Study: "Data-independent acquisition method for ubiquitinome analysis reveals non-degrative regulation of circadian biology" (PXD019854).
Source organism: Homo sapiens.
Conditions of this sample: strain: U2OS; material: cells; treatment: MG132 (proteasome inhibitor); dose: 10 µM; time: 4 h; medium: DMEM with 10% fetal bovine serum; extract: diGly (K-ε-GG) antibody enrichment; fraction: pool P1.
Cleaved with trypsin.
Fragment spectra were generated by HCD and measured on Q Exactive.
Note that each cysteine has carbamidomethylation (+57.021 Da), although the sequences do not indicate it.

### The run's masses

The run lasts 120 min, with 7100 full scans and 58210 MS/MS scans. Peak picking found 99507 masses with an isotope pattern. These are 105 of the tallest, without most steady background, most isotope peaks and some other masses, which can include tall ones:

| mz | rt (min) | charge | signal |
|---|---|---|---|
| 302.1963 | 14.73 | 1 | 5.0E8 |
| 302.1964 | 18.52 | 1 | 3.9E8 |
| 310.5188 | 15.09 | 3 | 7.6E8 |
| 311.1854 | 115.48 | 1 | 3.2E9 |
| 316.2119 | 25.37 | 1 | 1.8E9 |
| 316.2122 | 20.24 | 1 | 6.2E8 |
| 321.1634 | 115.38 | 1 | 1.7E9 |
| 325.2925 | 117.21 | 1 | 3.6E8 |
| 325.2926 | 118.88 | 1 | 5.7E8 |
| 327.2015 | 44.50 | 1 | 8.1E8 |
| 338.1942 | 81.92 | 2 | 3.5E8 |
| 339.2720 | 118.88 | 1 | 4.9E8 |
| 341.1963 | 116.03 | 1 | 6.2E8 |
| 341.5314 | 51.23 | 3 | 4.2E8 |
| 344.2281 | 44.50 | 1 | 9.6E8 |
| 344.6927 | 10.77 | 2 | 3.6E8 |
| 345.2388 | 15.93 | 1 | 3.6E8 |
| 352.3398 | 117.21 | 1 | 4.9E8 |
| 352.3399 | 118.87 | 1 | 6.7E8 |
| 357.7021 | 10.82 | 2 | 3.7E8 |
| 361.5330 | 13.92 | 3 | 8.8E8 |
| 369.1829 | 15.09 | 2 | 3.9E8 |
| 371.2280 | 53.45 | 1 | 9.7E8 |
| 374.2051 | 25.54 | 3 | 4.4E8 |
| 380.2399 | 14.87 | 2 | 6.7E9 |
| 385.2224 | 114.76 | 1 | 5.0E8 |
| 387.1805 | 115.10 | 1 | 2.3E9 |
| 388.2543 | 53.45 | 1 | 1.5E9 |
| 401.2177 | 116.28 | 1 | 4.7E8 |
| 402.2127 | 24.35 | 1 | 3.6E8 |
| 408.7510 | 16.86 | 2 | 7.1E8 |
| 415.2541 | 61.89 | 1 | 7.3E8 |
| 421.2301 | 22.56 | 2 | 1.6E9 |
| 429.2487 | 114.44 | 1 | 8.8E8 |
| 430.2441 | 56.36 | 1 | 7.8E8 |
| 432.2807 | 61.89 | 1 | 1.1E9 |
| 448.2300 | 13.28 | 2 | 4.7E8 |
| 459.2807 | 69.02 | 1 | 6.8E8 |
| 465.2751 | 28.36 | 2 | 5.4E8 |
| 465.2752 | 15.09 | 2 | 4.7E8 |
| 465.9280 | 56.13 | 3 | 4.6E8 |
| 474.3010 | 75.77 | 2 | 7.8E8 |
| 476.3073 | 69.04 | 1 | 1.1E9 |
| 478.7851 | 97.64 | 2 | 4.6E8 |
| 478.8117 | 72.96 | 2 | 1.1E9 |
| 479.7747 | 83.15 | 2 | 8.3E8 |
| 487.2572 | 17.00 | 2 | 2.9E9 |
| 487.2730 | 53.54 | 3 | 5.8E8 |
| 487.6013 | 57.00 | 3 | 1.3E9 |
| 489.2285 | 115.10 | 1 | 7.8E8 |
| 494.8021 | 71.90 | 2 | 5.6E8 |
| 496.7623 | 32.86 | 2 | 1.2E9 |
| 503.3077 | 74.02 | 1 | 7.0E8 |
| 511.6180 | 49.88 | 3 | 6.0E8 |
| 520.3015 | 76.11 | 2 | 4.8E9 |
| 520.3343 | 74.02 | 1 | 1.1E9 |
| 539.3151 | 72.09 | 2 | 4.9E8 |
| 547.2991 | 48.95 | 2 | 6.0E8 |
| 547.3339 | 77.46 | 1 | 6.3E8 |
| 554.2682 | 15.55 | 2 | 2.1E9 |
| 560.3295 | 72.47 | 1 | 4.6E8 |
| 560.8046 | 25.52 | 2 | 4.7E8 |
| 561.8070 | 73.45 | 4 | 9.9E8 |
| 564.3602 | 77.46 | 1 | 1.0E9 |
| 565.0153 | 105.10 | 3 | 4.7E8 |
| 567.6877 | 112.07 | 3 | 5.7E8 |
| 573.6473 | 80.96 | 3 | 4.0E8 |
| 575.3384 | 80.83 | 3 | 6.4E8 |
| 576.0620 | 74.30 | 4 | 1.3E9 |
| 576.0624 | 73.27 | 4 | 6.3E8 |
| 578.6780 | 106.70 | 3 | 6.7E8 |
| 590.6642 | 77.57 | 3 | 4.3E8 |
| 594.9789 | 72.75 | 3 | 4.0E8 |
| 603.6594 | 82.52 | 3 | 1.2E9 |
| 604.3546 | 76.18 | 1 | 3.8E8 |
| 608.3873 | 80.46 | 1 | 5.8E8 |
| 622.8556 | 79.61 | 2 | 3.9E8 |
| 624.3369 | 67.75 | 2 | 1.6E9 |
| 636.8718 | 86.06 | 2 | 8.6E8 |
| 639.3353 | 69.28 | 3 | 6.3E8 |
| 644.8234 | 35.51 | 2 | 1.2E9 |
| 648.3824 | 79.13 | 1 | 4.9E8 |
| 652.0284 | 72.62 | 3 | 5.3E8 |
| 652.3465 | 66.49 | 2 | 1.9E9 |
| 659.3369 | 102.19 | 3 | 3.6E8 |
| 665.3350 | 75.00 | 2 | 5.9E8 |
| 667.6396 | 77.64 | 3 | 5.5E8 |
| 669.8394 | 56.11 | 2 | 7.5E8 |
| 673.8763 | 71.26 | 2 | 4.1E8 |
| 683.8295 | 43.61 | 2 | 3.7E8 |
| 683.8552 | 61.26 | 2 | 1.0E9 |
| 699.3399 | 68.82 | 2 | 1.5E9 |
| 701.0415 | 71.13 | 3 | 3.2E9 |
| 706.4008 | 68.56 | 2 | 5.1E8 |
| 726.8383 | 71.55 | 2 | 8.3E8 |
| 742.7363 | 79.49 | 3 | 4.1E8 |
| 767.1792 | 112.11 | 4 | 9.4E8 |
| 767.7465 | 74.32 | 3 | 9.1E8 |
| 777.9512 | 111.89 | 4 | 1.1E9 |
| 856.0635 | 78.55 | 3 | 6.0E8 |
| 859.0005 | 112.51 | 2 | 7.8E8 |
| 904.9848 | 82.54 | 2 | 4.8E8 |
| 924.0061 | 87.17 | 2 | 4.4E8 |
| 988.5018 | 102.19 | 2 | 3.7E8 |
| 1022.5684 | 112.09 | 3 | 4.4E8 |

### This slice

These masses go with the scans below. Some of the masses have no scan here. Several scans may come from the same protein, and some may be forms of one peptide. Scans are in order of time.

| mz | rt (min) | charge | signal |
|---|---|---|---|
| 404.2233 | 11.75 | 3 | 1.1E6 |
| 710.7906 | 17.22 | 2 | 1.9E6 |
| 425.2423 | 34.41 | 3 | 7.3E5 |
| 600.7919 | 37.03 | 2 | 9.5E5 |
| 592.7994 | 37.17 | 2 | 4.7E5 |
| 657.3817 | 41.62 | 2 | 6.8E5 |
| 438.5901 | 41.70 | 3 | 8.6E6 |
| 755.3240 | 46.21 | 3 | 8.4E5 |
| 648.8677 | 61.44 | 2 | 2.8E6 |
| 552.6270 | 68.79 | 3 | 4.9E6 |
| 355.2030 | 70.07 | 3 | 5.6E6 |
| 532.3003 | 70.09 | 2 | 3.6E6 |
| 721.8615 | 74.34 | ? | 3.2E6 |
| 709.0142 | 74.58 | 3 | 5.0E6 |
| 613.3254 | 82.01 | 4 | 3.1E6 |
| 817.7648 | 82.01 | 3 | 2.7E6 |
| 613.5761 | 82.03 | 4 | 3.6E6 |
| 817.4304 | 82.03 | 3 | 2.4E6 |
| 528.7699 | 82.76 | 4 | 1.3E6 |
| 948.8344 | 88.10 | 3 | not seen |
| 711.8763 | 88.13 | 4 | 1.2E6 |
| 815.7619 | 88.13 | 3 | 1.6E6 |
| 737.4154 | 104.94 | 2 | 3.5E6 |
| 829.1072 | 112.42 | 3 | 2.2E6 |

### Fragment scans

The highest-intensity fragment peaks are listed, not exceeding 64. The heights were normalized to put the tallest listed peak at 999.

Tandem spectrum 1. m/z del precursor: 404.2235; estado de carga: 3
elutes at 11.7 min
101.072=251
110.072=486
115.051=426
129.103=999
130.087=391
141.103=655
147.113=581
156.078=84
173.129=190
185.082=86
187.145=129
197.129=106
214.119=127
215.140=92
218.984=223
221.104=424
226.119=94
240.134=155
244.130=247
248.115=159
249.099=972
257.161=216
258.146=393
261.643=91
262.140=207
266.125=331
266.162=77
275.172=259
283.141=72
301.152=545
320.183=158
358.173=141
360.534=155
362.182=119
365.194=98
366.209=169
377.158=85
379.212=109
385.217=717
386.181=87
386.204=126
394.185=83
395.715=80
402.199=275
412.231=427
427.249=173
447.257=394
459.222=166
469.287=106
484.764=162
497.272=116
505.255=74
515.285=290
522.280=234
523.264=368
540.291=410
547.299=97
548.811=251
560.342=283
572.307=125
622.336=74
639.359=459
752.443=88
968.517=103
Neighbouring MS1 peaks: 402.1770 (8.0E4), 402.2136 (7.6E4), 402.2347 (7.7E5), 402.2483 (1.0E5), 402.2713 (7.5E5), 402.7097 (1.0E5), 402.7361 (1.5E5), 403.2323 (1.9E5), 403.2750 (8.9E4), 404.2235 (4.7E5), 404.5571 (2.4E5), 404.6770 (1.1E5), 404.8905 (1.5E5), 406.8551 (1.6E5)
Peptide matches:
1) K[GG]DTLVQHQK (99%)
Peak assignments:
ion	m/z
immonium Q	101.072
immonium H	110.072
y1-H2O	129.103
y1-NH3	130.087
y1	147.113
y2-H2O	257.161
y2-NH3	258.146
y2	275.172
y5²⁺	320.183
b2	358.173
internal VQH	365.194
internal QHQ	394.185
y3	412.231
y7²⁺	427.249
b3	459.222
y8²⁺	484.764
y4-H2O	522.280
y4-NH3	523.264
y4	540.291
b4	572.307
y5-NH3	622.336
y5	639.359
y6	752.443
y8	968.517

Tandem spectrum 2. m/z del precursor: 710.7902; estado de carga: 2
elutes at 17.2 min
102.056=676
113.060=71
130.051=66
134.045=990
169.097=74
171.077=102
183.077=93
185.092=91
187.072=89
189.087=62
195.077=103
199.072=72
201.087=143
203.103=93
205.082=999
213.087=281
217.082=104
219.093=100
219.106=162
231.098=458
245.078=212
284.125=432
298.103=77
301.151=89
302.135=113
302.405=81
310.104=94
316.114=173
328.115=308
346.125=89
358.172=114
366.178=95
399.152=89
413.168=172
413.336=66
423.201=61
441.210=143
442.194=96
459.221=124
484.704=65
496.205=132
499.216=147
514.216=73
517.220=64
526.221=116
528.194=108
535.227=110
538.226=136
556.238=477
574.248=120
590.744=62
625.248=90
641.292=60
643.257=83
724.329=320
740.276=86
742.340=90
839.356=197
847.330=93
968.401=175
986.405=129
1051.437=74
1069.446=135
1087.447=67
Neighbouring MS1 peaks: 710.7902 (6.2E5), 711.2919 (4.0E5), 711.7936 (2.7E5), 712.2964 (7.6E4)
Peptide matches:
1) ESK[GG]DPADETEAD (99%)
Peak assignments:
ion	m/z
a1	102.056
y1	134.045
internal PA	169.097
internal EA-H2O	183.077
internal DP-CO	185.092
y2-H2O	187.072
a2	189.087
b2-H2O	199.072
internal EA	201.087
internal ET-CO	203.103
y2	205.082
internal DP	213.087
b2	217.082
internal ET	231.098
internal DE	245.078
internal DPA	284.125
internal TEA	302.135
y3-H2O	316.114
internal DET-H2O	328.115
internal DET	346.125
internal K[GG]D	358.172
internal DPAD	399.152
internal PADE	413.168
b3-H2O	441.210
b3-NH3	442.194
b3	459.221
b8-H2O²⁺	484.704
internal PADET	514.216
b9-H2O²⁺	535.227
b4-H2O	556.238
b4	574.248
internal PADETE	643.257
b6-H2O	724.329
b6	742.340
b7-H2O	839.356
y8	847.330
b8-H2O	968.401
b8	986.405
b9-H2O	1069.446
b9	1087.447

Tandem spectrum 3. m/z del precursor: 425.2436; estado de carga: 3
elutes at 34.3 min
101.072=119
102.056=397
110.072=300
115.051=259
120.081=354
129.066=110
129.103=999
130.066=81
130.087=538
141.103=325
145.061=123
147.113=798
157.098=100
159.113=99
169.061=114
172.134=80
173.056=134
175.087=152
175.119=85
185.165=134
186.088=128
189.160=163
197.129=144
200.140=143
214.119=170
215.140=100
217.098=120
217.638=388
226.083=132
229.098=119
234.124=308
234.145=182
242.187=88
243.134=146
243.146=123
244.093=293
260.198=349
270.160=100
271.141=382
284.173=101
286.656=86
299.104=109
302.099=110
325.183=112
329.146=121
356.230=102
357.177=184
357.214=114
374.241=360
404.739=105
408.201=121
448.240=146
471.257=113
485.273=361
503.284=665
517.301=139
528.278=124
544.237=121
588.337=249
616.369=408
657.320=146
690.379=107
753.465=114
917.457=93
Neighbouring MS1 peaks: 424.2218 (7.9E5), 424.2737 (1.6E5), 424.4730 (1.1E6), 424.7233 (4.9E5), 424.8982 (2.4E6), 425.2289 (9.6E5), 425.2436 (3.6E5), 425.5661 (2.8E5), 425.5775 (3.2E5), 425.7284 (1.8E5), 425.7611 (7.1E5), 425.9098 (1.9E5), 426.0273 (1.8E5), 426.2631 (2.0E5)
Peptide matches:
1) VGQSVLK[GG]DVSK (99%)
Peak assignments:
ion	m/z
immonium Q	101.072
a2	129.103
y1-NH3	130.087
y1	147.113
b2	157.098
y2	234.145
b7-H2O²⁺	404.739
y4	448.240
b5	471.257
y5	690.379

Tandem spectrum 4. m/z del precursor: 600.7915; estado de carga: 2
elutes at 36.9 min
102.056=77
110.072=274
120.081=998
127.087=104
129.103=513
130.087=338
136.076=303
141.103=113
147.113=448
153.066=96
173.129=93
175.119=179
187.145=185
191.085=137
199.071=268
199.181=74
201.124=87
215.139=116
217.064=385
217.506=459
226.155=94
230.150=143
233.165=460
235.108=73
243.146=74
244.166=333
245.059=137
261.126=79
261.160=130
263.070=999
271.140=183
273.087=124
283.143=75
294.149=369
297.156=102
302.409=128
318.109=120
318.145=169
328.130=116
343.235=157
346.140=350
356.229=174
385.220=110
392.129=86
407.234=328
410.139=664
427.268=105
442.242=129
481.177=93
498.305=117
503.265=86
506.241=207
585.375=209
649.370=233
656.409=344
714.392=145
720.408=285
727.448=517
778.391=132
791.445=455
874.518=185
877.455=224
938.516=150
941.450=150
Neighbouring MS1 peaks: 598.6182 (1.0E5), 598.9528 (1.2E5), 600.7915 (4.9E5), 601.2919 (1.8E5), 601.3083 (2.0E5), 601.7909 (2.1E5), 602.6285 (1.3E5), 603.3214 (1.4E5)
Peptide matches:
1) M[Oxidation]DFAAK[GG]LM[Oxidation]K (99%)
Peak assignments:
ion	m/z
immonium F	120.081
y1-H2O	129.103
y1-NH3	130.087
y1	147.113
b2-CH4SO	199.071
y2-CH4SO	230.150
b2-H2O	245.059
b2	263.070
y2	294.149
y3-CH4SO	343.235
b3-CH4SO	346.140
internal AAK[GG]	385.220
b3-H2O	392.129
y3	407.234
b3	410.139
internal AK[GG]L	427.268
b4	481.177
internal AAK[GG]L	498.305
internal K[GG]LM[Oxidation]	503.265
y4-CH4SO	585.375
y4	649.370
y5-CH4SO	656.409
y5	720.408
y6-CH4SO	727.448
y6	791.445
y7-CH4SO	874.518
y7	938.516

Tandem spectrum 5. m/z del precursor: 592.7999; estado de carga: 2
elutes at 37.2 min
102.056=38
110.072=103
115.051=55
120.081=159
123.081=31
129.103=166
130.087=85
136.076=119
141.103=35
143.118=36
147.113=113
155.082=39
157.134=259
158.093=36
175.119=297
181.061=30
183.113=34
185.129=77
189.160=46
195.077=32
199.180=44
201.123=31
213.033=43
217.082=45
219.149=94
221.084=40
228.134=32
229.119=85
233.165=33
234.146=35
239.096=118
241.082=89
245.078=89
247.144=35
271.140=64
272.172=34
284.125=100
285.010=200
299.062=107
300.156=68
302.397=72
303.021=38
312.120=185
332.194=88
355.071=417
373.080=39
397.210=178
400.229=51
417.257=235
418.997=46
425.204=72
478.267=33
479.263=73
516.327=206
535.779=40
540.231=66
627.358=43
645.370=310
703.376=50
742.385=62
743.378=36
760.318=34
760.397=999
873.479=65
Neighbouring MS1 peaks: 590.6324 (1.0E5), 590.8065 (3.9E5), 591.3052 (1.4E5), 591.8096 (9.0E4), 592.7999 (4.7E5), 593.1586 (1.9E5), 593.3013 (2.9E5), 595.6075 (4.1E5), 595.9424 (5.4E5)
Peptide matches:
1) [Gln->pyro-Glu]-QEAIDEVK[GG]R (99%)
Peak assignments:
ion	m/z
immonium E	102.056
internal AI-CO	157.134
y1-NH3	158.093
y1	175.119
internal AI	185.129
internal ID-CO	201.123
internal DE-CO	217.082
internal ID	229.119
b2	241.082
internal DE	245.078
a3	284.125
internal AID	300.156
b3	312.120
a4	397.210
y2-NH3	400.229
y2	417.257
b4	425.204
y3	516.327
b5	540.231
y4-H2O	627.358
y4	645.370
y5-H2O	742.385
y5	760.397
y6	873.479

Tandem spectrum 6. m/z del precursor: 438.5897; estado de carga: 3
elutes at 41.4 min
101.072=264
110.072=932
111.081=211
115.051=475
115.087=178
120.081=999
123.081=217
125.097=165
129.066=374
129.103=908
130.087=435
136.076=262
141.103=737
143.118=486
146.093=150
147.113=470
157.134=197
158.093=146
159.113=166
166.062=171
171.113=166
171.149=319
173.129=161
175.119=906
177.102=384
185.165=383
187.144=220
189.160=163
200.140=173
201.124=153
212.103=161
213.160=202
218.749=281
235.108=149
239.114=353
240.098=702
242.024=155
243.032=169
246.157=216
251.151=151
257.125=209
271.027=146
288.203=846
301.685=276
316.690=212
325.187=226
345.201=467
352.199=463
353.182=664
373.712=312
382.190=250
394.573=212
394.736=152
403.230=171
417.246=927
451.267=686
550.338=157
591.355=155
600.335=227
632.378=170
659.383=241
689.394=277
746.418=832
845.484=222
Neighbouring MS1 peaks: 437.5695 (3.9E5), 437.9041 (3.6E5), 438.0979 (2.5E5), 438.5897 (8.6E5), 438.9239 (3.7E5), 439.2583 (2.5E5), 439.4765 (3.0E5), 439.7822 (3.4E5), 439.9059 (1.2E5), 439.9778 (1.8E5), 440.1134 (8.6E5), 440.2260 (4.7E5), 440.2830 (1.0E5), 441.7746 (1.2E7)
Peptide matches:
1) QQLVVSK[GG]ELR (99%)
Peak assignments:
ion	m/z
a1	101.072
y1-NH3	158.093
y1	175.119
b2-H2O	239.114
b2-NH3	240.098
b2	257.125
y2	288.203
b3-H2O	352.199
b3-NH3	353.182
y5²⁺	373.712
y3	417.246
b4-H2O	451.267
b5-H2O	550.338
y4	659.383
y5	746.418
y6	845.484

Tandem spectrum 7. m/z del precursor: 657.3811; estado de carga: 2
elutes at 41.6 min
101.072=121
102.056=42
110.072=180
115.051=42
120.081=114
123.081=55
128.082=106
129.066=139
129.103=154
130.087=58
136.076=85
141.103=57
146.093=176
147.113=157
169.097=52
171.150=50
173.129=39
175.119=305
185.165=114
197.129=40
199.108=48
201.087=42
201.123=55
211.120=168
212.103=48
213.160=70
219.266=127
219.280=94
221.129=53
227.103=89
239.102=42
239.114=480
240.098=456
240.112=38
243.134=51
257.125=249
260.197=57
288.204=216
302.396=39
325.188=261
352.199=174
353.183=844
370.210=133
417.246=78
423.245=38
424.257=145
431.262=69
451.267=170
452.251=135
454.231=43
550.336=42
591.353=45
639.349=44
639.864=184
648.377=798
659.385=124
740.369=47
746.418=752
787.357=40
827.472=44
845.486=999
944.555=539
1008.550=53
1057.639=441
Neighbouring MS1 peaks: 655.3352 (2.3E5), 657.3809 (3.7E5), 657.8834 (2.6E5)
The same neutral mass as scan 6, in a different charge state and at about the same time. Shared peaks include that scan's b2, y1, y2, y3, y4, y5 and y6.
Peptide matches:
1) QQLVVSK[GG]ELR (99%)
Peak assignments:
ion	m/z
a1	101.072
immonium E	102.056
y1	175.119
internal LV-CO	185.165
internal LV	213.160
b2-H2O	239.114
b2-NH3	240.098
internal EL	243.134
b2	257.125
y2	288.204
b3-H2O	352.199
b3-NH3	353.183
b3	370.210
y3	417.246
y6²⁺	423.245
b4-H2O	451.267
b4-NH3	452.251
b5-H2O	550.336
prec-H2O²⁺	648.377
y4	659.385
y5	746.418
y6-H2O	827.472
y6	845.486
y7	944.555
b8-H2O	1008.550
y8	1057.639

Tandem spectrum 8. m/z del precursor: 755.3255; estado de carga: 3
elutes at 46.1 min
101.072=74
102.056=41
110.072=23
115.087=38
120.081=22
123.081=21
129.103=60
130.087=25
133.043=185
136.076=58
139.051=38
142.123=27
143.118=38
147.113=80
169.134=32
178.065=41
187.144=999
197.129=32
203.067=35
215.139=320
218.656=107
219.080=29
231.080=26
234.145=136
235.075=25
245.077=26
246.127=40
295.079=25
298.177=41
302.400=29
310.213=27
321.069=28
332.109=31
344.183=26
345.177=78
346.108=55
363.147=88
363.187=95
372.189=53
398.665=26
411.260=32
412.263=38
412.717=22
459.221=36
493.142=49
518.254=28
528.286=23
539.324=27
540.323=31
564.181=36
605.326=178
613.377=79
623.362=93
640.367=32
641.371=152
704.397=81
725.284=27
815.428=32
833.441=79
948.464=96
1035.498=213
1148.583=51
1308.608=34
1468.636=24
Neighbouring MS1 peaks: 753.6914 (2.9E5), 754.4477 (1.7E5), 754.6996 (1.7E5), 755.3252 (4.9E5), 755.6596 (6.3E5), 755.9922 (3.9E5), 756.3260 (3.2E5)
Peptide matches:
1) TLESM[Oxidation]M[Oxidation]ACCLSDEVK[GG]ESK (99%)
Peak assignments:
ion	m/z
immonium E	102.056
y1-H2O	129.103
y1-NH3	130.087
immonium C(cam)	133.043
y1	147.113
a2	187.144
b2-H2O	197.129
internal SD	203.067
b2	215.139
internal M[Oxidation]A	219.080
y2	234.145
internal SM[Oxidation]	235.075
internal DE	245.077
internal M[Oxidation]M[Oxidation]	295.079
internal CC	321.069
internal SDE	332.109
b3	344.183
y3-H2O	345.177
y3	363.187
internal K[GG]E	372.189
internal K[GG]ES	459.221
y8²⁺	518.254
y4	605.326
y5	704.397
b6	725.284
y6-H2O	815.428
y6	833.441
y7	948.464
y8	1035.498
y9	1148.583
y10	1308.608
y11	1468.636

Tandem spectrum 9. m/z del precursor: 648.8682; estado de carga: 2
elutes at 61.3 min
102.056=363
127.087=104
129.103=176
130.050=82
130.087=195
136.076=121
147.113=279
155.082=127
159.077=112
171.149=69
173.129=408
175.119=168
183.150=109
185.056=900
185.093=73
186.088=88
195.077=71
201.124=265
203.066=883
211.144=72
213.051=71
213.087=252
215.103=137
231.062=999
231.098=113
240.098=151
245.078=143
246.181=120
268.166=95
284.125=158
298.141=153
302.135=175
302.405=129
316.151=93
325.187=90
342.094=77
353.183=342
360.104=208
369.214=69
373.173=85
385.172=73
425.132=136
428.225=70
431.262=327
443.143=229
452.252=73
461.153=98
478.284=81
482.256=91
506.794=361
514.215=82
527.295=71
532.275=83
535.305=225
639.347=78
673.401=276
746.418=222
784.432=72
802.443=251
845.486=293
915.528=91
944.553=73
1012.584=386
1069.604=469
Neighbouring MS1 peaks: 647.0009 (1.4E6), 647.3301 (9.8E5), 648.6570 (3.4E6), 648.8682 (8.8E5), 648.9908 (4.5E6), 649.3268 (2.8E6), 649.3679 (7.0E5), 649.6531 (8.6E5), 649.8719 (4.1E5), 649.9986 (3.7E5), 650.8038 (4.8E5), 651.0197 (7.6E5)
Compared with scan 6, this peptide measures about 17.03 Da lighter. Shared peaks include that scan's y1, y5 and y6. Moved by the same mass: scan 6's b2 to 240.098.
Peptide matches:
1) [Gln->pyro-Glu]-QQLVVSK[GG]ELR (90%)
Peak assignments:
ion	m/z
immonium E	102.056
y1	175.119
b2	240.098
a3	325.187
b3	353.183
b4	452.252
y5	746.418
y6	845.486
y7	944.553

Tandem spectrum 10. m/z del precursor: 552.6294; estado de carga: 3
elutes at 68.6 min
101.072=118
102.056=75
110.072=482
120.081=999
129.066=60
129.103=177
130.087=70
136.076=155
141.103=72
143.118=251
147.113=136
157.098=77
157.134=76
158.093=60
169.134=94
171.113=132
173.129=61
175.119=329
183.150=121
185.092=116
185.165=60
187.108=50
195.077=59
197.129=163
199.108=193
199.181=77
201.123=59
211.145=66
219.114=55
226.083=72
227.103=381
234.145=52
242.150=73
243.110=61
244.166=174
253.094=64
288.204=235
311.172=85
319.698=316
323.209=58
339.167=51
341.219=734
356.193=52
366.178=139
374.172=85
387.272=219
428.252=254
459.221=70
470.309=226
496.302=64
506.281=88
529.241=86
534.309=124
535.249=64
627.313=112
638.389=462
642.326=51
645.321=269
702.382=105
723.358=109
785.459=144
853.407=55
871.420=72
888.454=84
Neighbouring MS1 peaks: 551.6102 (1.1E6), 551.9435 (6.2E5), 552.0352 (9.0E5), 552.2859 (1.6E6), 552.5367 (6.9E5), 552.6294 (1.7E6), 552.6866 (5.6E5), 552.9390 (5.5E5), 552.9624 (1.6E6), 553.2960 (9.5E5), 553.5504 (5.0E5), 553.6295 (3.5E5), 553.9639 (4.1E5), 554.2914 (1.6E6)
Peptide matches:
1) SK[GG]ESVPEFPLSPPK (99%)
Peak assignments:
ion	m/z
immonium E	102.056
immonium F	120.081
y1-H2O	129.103
y1-NH3	130.087
y1	147.113
internal SP-CO	157.098
internal VP-CO	169.134
y3²⁺	171.113
internal LS-CO	173.129
internal PL-CO	183.150
internal SP	185.092
internal SV	187.108
internal VP	197.129
internal PE-CO	199.108
internal LS	201.123
internal PL	211.145
internal PE	227.103
y2	244.166
y6²⁺	319.698
y3-H2O	323.209
y3	341.219
internal PEF	374.172
y4	428.252
b3	459.221
y9²⁺	506.281
b5-H2O	627.313
y6	638.389
b5	645.321
y7	785.459
b7-H2O	853.407
b7	871.420

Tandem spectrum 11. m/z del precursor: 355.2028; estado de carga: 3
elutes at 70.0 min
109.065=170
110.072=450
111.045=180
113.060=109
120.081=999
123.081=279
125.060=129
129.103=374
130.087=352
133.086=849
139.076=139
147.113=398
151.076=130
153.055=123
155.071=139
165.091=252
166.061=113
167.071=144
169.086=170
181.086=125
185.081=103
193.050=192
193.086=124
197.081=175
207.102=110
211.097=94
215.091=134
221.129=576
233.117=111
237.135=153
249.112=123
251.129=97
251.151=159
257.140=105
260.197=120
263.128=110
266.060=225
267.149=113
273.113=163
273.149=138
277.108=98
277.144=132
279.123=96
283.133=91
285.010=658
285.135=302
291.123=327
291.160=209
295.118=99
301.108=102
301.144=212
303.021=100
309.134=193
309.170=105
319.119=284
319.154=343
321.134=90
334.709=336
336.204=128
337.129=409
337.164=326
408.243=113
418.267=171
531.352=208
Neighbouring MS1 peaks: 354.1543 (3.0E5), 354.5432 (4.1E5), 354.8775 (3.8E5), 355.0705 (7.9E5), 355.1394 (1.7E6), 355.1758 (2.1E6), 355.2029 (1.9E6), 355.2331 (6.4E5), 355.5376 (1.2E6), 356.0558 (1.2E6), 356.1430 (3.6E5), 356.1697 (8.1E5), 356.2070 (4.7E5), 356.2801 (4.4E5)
Peptide matches:
1) TFFHLSALK (99%)
Peak assignments:
ion	m/z
immonium H	110.072
immonium F	120.081
y1-H2O	129.103
y1-NH3	130.087
y1	147.113
a2	221.129
y2	260.197
y6²⁺	334.709
y7²⁺	408.243
y4	418.267
y5	531.352

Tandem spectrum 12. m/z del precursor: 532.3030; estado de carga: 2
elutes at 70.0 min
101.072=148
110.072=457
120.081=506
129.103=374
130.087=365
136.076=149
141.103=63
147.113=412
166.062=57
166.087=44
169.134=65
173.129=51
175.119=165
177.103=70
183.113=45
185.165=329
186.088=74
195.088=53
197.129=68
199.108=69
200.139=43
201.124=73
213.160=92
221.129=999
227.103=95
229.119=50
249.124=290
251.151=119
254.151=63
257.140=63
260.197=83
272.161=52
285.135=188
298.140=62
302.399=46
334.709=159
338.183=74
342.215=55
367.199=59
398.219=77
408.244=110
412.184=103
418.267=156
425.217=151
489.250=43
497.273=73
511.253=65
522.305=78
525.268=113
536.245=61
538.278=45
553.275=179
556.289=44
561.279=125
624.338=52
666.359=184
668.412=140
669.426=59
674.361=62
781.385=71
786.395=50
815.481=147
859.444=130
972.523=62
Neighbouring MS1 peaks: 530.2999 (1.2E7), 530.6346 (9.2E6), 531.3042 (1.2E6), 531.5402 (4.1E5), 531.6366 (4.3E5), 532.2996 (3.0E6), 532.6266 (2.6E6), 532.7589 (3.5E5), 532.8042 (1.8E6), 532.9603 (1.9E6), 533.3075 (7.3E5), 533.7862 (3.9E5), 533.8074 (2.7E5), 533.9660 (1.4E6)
Same neutral mass as scan 11, at another charge and at about the same time. Recurring here: scan 11's y1, y2, y4, y6²⁺ and y7²⁺.
Peptide matches:
1) TFFHLSALK (99%)
Peak assignments:
ion	m/z
immonium H	110.072
immonium F	120.081
y1-H2O	129.103
y1-NH3	130.087
y1	147.113
y4-NH3²⁺	201.124
a2	221.129
b2	249.124
internal HL	251.151
internal LSA-H2O	254.151
internal FH-CO	257.140
y2	260.197
internal LSA	272.161
internal FH	285.135
y6²⁺	334.709
internal HLS	338.183
internal FHL	398.219
y7²⁺	408.244
y4	418.267
y6	668.412
b7-H2O	786.395
y7	815.481
Further peaks fit a co-eluting peptide: VPEANILGQIGHGYK (3+), giving b2 197.129, y3 367.199, b5 511.253, y5 561.279, b6 624.338, y6 674.361, y8 859.444, y9 972.523

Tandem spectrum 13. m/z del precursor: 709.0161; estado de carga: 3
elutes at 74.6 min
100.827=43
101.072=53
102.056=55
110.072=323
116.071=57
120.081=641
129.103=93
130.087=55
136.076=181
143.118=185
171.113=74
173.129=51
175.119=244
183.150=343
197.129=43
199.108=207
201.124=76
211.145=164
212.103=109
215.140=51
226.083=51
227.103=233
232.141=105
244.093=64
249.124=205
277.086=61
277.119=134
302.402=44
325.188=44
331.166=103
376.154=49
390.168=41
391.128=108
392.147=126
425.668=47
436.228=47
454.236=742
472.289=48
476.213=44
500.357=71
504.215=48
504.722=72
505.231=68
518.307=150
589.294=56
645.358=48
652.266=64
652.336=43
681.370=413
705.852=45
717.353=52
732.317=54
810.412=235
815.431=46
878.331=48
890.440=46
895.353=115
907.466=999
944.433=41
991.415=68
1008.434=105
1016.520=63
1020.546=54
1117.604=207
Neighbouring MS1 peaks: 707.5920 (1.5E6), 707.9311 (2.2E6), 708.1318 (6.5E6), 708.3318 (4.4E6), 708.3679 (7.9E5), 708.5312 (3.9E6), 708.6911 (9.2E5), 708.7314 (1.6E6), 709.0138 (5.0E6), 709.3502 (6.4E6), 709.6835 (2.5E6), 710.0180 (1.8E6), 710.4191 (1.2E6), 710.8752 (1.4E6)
Peptide matches:
1) FEDLM[Oxidation]ENLPLPEYTK[GG]R (99%)
Peak assignments:
ion	m/z
immonium E	102.056
immonium F	120.081
immonium Y	136.076
y1	175.119
internal LP-CO	183.150
internal PE-CO	199.108
internal LP	211.145
internal EN-H2O	226.083
internal PE	227.103
internal EN	244.093
a2	249.124
internal M[Oxidation]E	277.086
b2	277.119
internal NLP	325.188
internal DLM[Oxidation]	376.154
internal LM[Oxidation]E	390.168
internal M[Oxidation]EN	391.128
b3	392.147
y6²⁺	454.236
internal LM[Oxidation]EN	504.215
b4	505.231
y3	518.307
b5	652.266
y4	681.370
y5	810.412
b7-NH3	878.331
y6-NH3	890.440
b7	895.353
y6	907.466
b8-CH4SO	944.433
b8-NH3	991.415
b8	1008.434
y7	1020.546
y8	1117.604

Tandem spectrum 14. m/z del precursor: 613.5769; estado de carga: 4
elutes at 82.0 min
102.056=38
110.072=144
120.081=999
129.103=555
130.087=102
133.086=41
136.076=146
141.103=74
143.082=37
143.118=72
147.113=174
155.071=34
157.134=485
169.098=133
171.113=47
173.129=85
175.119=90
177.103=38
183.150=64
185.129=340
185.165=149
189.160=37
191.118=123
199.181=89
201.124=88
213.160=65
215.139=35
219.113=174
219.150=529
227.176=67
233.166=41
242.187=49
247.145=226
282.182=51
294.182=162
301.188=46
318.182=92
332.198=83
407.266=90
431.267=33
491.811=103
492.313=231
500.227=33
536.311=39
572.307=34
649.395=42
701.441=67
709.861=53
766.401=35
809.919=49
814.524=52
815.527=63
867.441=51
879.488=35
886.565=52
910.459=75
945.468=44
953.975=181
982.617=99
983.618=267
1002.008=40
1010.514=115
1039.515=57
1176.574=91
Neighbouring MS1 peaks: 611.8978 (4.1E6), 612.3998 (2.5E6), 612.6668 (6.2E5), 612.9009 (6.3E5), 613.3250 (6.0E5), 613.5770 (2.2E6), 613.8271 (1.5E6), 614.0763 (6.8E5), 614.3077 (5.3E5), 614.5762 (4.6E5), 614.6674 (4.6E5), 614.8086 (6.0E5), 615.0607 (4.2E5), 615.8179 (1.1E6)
Peptide matches:
1) LAFVLSSNSLK[GG]HCTELELFK at M+1 (99%)
Peak assignments:
ion	m/z
immonium E	102.056
immonium H	110.072
immonium F	120.081
y1-H2O	129.103
y1-NH3	130.087
y1	147.113
a2	157.134
internal LS-CO	173.129
b2	185.129
internal VL-CO	185.165
internal AF-CO	191.118
internal LS	201.124
internal VL	213.160
internal AF	219.113
internal FV-CO	219.150
internal FV	247.145
y2	294.182
internal AFV	318.182
b3	332.198
y3	407.266
b4	431.267
y4	536.311
y5	649.395
y10²⁺	709.861
y11²⁺	766.401
y12²⁺	809.919
y7	879.488
y14²⁺	910.459
y15-NH3²⁺	945.468
y15²⁺	953.975
y16-NH3²⁺	1002.008
y16²⁺	1010.514
y8	1039.515
y9	1176.574

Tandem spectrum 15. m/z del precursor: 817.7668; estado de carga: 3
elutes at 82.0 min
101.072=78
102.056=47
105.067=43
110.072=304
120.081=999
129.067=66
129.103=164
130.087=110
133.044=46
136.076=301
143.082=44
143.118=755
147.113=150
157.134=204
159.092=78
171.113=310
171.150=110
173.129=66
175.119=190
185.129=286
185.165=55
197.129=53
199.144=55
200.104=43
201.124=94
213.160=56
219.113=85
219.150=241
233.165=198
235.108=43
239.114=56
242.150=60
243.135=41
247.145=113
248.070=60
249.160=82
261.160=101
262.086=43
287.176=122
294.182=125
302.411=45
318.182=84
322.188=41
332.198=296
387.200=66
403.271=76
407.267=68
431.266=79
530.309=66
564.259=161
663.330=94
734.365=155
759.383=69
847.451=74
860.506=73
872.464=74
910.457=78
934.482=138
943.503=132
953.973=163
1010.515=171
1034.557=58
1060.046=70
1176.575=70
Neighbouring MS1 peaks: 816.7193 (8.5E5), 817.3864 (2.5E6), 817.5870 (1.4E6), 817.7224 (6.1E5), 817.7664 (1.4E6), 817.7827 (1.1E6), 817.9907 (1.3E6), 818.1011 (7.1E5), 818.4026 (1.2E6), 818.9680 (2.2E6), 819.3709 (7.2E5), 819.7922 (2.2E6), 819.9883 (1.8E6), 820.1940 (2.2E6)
Peptide matches:
1) LAFVLSSNSLK[GG]HCTELELFK at M+1 (90%)
Peak assignments:
ion	m/z
immonium E	102.056
immonium H	110.072
immonium F	120.081
y1-H2O	129.103
y1-NH3	130.087
immonium C(cam)	133.044
y1	147.113
a2	157.134
b2	185.129
y2	294.182
internal AFV	318.182
b3	332.198
a4	403.271
y3	407.267
b4	431.266
y14²⁺	910.457
y15²⁺	953.973
y16²⁺	1010.515
y17²⁺	1060.046
y9	1176.575

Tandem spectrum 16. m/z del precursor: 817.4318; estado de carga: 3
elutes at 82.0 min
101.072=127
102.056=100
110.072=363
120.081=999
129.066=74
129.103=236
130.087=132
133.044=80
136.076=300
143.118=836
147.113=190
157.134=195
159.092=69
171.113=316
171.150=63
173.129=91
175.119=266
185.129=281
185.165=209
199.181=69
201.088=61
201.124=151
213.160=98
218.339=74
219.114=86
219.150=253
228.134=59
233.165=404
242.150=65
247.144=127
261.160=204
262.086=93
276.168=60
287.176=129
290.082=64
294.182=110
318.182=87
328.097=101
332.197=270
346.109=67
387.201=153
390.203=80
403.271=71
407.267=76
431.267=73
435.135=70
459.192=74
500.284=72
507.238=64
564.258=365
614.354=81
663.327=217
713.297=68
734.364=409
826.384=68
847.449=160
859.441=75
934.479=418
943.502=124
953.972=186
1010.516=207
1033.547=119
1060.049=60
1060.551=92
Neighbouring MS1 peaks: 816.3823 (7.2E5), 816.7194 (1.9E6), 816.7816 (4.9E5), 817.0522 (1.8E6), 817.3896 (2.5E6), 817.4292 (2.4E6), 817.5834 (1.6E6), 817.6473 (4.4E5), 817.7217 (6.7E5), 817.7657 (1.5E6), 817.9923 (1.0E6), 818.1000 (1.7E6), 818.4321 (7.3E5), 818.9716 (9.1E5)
Peptide matches:
1) LAFVLSSNSLK[GG]HCTELELFK (90%)
Peak assignments:
ion	m/z
immonium E	102.056
immonium H	110.072
immonium F	120.081
y1-H2O	129.103
y1-NH3	130.087
immonium C(cam)	133.044
y1	147.113
a2	157.134
b2	185.129
y2	294.182
internal AFV	318.182
b3	332.197
a4	403.271
y3	407.267
b4	431.267
y15²⁺	953.972
y16²⁺	1010.516
y17²⁺	1060.049
y17²⁺ M+1	1060.551
Further peaks fit a co-eluting peptide: FIECYIAEQNM[Oxidation]VSIAVGCATR (3+), giving y1 175.119, b2 261.160, y2 276.168, b3 390.203, y4 507.238, y5 564.258, y6 663.327, b5 713.297, y7 734.364, b6 826.384, y8 847.449, y9 934.479, y10 1033.547

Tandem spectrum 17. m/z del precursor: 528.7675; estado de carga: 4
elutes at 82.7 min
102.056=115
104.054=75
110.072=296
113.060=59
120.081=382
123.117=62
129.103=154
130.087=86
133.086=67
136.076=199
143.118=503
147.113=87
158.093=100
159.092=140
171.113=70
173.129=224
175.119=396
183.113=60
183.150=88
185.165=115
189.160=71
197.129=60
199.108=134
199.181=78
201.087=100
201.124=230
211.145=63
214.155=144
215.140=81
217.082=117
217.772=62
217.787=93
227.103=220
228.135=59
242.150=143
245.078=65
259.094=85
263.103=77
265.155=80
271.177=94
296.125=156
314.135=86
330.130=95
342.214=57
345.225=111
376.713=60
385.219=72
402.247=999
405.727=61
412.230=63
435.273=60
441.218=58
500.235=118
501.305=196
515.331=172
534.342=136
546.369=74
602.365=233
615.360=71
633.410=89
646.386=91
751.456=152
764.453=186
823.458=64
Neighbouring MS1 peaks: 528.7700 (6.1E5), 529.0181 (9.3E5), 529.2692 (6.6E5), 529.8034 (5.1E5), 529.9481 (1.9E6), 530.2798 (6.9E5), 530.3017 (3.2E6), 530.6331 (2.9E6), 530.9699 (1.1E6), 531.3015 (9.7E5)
Peptide matches:
1) DEWHK[GG]VFDLPESLGGIR (90%)
Peak assignments:
ion	m/z
immonium E	102.056
immonium H	110.072
immonium F	120.081
y1-NH3	158.093
immonium W	159.092
y1	175.119
a2	217.082
internal LGG	228.135
b2	245.078
y2-NH3	271.177
internal PES-H2O	296.125
internal PES	314.135
y3	345.225
y4-NH3	385.219
y4	402.247
y8-H2O²⁺	405.727
y5	515.331
y6	602.365

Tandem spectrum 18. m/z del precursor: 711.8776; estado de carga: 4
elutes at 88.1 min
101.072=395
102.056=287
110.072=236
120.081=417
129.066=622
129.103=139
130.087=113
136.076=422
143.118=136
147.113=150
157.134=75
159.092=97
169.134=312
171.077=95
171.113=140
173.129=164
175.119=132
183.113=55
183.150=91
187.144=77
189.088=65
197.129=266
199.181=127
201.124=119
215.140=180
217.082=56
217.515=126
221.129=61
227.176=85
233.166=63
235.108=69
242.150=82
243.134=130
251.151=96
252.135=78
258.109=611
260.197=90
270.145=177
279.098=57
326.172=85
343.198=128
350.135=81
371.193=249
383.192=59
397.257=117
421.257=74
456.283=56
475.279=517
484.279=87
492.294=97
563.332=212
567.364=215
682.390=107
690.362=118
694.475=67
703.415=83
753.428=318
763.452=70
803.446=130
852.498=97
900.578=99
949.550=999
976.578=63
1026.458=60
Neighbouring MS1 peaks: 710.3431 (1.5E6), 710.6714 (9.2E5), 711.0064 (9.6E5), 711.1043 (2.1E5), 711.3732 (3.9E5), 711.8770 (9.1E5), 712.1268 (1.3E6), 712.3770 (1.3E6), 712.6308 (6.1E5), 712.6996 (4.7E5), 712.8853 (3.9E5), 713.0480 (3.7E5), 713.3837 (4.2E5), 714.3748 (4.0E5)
Peptide matches:
1) GAEILADTFK[GG]DYAVSTVPVADGLHLK (90%)
Peak assignments:
ion	m/z
a2	101.072
immonium E	102.056
immonium H	110.072
immonium F	120.081
b2	129.066
y1-H2O	129.103
y1-NH3	130.087
immonium Y	136.076
internal AV-CO	143.118
y1	147.113
internal VP-CO	169.134
internal ST-H2O	171.077
internal AV	171.113
internal TV-CO	173.129
internal TV-H2O	183.113
internal ST	189.088
internal VP	197.129
internal IL-CO	199.181
internal TV	201.124
internal EI-CO	215.140
internal DT	217.082
internal IL	227.176
internal YA	235.108
internal EI	243.134
internal LH	251.151
b3	258.109
y2	260.197
internal DY	279.098
a4	343.198
internal DYA	350.135
b4	371.193
internal PVAD	383.192
y3	397.257
internal GLHL	421.257
a5	456.283
y9²⁺	475.279
b5	484.279
y5	567.364
y6	682.390
y7	753.428
y8	852.498
y9	949.550

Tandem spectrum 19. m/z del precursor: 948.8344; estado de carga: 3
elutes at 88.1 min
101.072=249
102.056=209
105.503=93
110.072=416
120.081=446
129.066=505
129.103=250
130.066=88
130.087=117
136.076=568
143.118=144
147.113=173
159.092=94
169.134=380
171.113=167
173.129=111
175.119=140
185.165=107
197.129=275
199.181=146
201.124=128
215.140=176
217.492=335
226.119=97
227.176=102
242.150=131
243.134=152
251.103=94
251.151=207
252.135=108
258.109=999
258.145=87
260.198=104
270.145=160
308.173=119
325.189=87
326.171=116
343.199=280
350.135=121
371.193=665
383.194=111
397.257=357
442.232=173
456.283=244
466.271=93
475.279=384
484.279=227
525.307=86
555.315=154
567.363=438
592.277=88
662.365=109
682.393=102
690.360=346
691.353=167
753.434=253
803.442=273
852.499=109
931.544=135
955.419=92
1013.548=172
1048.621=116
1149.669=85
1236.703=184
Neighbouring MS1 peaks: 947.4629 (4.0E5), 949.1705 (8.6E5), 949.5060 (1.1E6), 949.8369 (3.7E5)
The same neutral mass as scan 18, in a different charge state and at about the same time. The peaks in common include that scan's y1, y2, y3, y5, y6, y7, y8 and y9²⁺.
Peptide matches:
1) GAEILADTFK[GG]DYAVSTVPVADGLHLK (99%)
Peak assignments:
ion	m/z
a2	101.072
immonium E	102.056
immonium H	110.072
immonium F	120.081
b2	129.066
y1-H2O	129.103
y1-NH3	130.087
immonium Y	136.076
internal AV-CO	143.118
y1	147.113
internal VP-CO	169.134
internal AV	171.113
internal TV-CO	173.129
internal VP	197.129
internal IL-CO	199.181
internal TV	201.124
internal EI-CO	215.140
internal IL	227.176
internal EI	243.134
internal LH	251.151
b3	258.109
internal AVS	258.145
y2	260.198
internal GLH	308.173
a4	343.199
internal DYA	350.135
b4	371.193
internal PVAD	383.194
y3	397.257
a5	456.283
b5-H2O	466.271
y9²⁺	475.279
b5	484.279
b6	555.315
y5	567.363
internal K[GG]DYA	592.277
y6	682.393
y7	753.434
y8	852.499
y9-H2O	931.544
y10	1048.621
y11	1149.669
y12	1236.703

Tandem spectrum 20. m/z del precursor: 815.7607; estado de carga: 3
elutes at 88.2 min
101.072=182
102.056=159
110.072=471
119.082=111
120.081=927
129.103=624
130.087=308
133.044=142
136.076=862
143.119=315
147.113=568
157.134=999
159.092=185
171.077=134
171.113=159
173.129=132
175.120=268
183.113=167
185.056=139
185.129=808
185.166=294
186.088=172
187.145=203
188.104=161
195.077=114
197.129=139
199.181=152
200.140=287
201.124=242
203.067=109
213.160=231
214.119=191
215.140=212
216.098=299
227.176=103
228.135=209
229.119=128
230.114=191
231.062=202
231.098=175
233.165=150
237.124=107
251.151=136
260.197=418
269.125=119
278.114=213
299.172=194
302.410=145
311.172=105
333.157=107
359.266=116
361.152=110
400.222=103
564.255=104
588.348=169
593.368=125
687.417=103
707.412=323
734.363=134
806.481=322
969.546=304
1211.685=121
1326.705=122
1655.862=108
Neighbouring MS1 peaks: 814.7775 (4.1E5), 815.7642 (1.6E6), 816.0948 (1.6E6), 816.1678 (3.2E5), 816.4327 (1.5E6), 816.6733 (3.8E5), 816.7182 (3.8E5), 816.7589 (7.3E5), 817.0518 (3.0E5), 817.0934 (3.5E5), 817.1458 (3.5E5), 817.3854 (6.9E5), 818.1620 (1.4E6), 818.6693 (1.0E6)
Peptide matches:
1) IANTYNLTEVDK[GG]YVNSFVLK (99%)
Peak assignments:
ion	m/z
immonium E	102.056
immonium F	120.081
y1-H2O	129.103
y1-NH3	130.087
immonium Y	136.076
y1	147.113
a2	157.134
b2	185.129
internal VL-CO	185.166
internal AN	186.088
internal LT-CO	187.145
internal NT-CO	188.104
internal LT-H2O	197.129
internal NL-CO	200.140
internal EV-CO	201.124
internal VL	213.160
internal VN	214.119
internal LT	215.140
internal NT	216.098
internal NL	228.135
internal EV	229.119
internal TE	231.098
y2	260.197
internal YN	278.114
b3	299.172
y3	359.266
b4	400.222
y5	593.368
y6	707.412
y7	806.481
y8	969.546
y9	1211.685
y10	1326.705
y13	1655.862

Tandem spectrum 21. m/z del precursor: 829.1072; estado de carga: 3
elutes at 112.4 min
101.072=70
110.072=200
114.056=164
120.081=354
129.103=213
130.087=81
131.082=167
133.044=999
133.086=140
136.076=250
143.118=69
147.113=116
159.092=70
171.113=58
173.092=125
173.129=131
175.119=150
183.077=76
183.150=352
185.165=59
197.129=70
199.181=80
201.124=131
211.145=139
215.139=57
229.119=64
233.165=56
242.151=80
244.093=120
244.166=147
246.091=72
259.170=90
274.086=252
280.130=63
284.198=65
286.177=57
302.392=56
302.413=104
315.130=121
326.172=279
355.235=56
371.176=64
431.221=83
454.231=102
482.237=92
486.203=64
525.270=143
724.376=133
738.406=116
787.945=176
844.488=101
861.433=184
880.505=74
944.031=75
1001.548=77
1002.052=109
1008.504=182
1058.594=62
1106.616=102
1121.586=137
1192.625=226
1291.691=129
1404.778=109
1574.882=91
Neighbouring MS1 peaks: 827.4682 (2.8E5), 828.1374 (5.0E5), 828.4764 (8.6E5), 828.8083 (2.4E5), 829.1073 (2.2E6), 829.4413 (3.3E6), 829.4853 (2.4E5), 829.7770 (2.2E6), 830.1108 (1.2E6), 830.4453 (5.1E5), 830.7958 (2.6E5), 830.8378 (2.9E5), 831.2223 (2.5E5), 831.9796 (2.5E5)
Peptide matches:
1) [Acetyl]-ACPLDQAIGLLVAIFHK[GG]YSGR (99%)
Peak assignments:
ion	m/z
immonium Q	101.072
immonium H	110.072
b1	114.056
immonium F	120.081
immonium C(cam)	133.044
immonium Y	136.076
y1	175.119
internal AIG	242.151
a2	246.091
b2	274.086
internal IGL	284.198
internal DQA	315.130
internal PLD	326.172
internal AIGL	355.235
internal CPL	371.176
y6²⁺	431.221
internal PLDQ	454.231
y4	482.237
internal CPLD	486.203
internal PLDQA	525.270
y5	724.376
y13²⁺	787.945
y14²⁺	844.488
y6	861.433
y16²⁺	944.031
y17²⁺	1001.548
y17²⁺ M+1	1002.052
y7	1008.504
y19²⁺	1106.616
y8	1121.586
y9	1192.625
y10	1291.691
y11	1404.778
y13	1574.882

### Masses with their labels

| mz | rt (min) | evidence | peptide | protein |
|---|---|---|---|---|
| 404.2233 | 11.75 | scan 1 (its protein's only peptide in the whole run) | K[GG]DTLVQHQK | ZNF304 (rests on one peptide) |
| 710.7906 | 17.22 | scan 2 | ESK[GG]DPADETEAD | STMN1 |
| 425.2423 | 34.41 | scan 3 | VGQSVLK[GG]DVSK | KDM3B |
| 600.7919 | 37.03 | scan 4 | M[Oxidation]DFAAK[GG]LM[Oxidation]K | KLHL13 |
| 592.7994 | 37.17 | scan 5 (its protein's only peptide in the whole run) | [Gln->pyro-Glu]-QEAIDEVK[GG]R | RABEP1 (rests on one peptide) |
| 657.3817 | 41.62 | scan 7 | QQLVVSK[GG]ELR | KLHL13 (or a close relative) |
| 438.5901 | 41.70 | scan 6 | QQLVVSK[GG]ELR | KLHL13 (or a close relative) |
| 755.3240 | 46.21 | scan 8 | TLESM[Oxidation]M[Oxidation]ACCLSDEVK[GG]ESK | GNA11 |
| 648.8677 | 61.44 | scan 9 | [Gln->pyro-Glu]-QQLVVSK[GG]ELR | KLHL13 (or a close relative) |
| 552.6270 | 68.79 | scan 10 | SK[GG]ESVPEFPLSPPK | STMN1 |
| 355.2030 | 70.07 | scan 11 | TFFHLSALK | KLHL13 (or a close relative) |
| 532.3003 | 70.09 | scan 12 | TFFHLSALK | KLHL13 (or a close relative) |
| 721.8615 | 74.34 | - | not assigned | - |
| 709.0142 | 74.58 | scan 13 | FEDLM[Oxidation]ENLPLPEYTK[GG]R | KDM3B |
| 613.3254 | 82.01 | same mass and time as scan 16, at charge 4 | LAFVLSSNSLK[GG]HCTELELFK | KLHL13 (or a close relative) |
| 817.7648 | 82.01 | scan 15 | LAFVLSSNSLK[GG]HCTELELFK at M+1 | KLHL13 (or a close relative) |
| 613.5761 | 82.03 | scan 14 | LAFVLSSNSLK[GG]HCTELELFK at M+1 | KLHL13 (or a close relative) |
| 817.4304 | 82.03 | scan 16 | LAFVLSSNSLK[GG]HCTELELFK | KLHL13 (or a close relative) |
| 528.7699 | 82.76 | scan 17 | DEWHK[GG]VFDLPESLGGIR | KLHL13 (or a close relative) |
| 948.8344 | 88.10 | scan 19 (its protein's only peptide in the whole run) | GAEILADTFK[GG]DYAVSTVPVADGLHLK | DDAH1 (rests on one peptide) |
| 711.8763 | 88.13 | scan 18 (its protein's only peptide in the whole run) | GAEILADTFK[GG]DYAVSTVPVADGLHLK | DDAH1 (rests on one peptide) |
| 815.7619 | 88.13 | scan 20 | IANTYNLTEVDK[GG]YVNSFVLK | KLHL13 |
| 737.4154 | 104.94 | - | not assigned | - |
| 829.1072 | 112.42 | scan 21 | [Acetyl]-ACPLDQAIGLLVAIFHK[GG]YSGR | S100A6 |

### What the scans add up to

- Scans 2 and 10: 2 peptides of Stathmin (STMN1, P16949). These scans cover residues 28-41 and 138-149 of its 149 residues.
- Scans 3 and 13: 2 peptides of Lysine-specific demethylase 3B (KDM3B, Q7LBC6). These scans cover residues 877-887 and 1502-1517 of its 1761 residues.
- Scans 4, 6, 7, 9, 11, 12, 14, 15, 16, 17 and 20: 6 peptides of Kelch-like protein 13 (KLHL13, Q9P2N7). These scans cover residues 202-221, 240-259, 272-280, 351-360, 432-440 and 614-630 of its 655 residues. 4 of the peptides could also come from a close relative.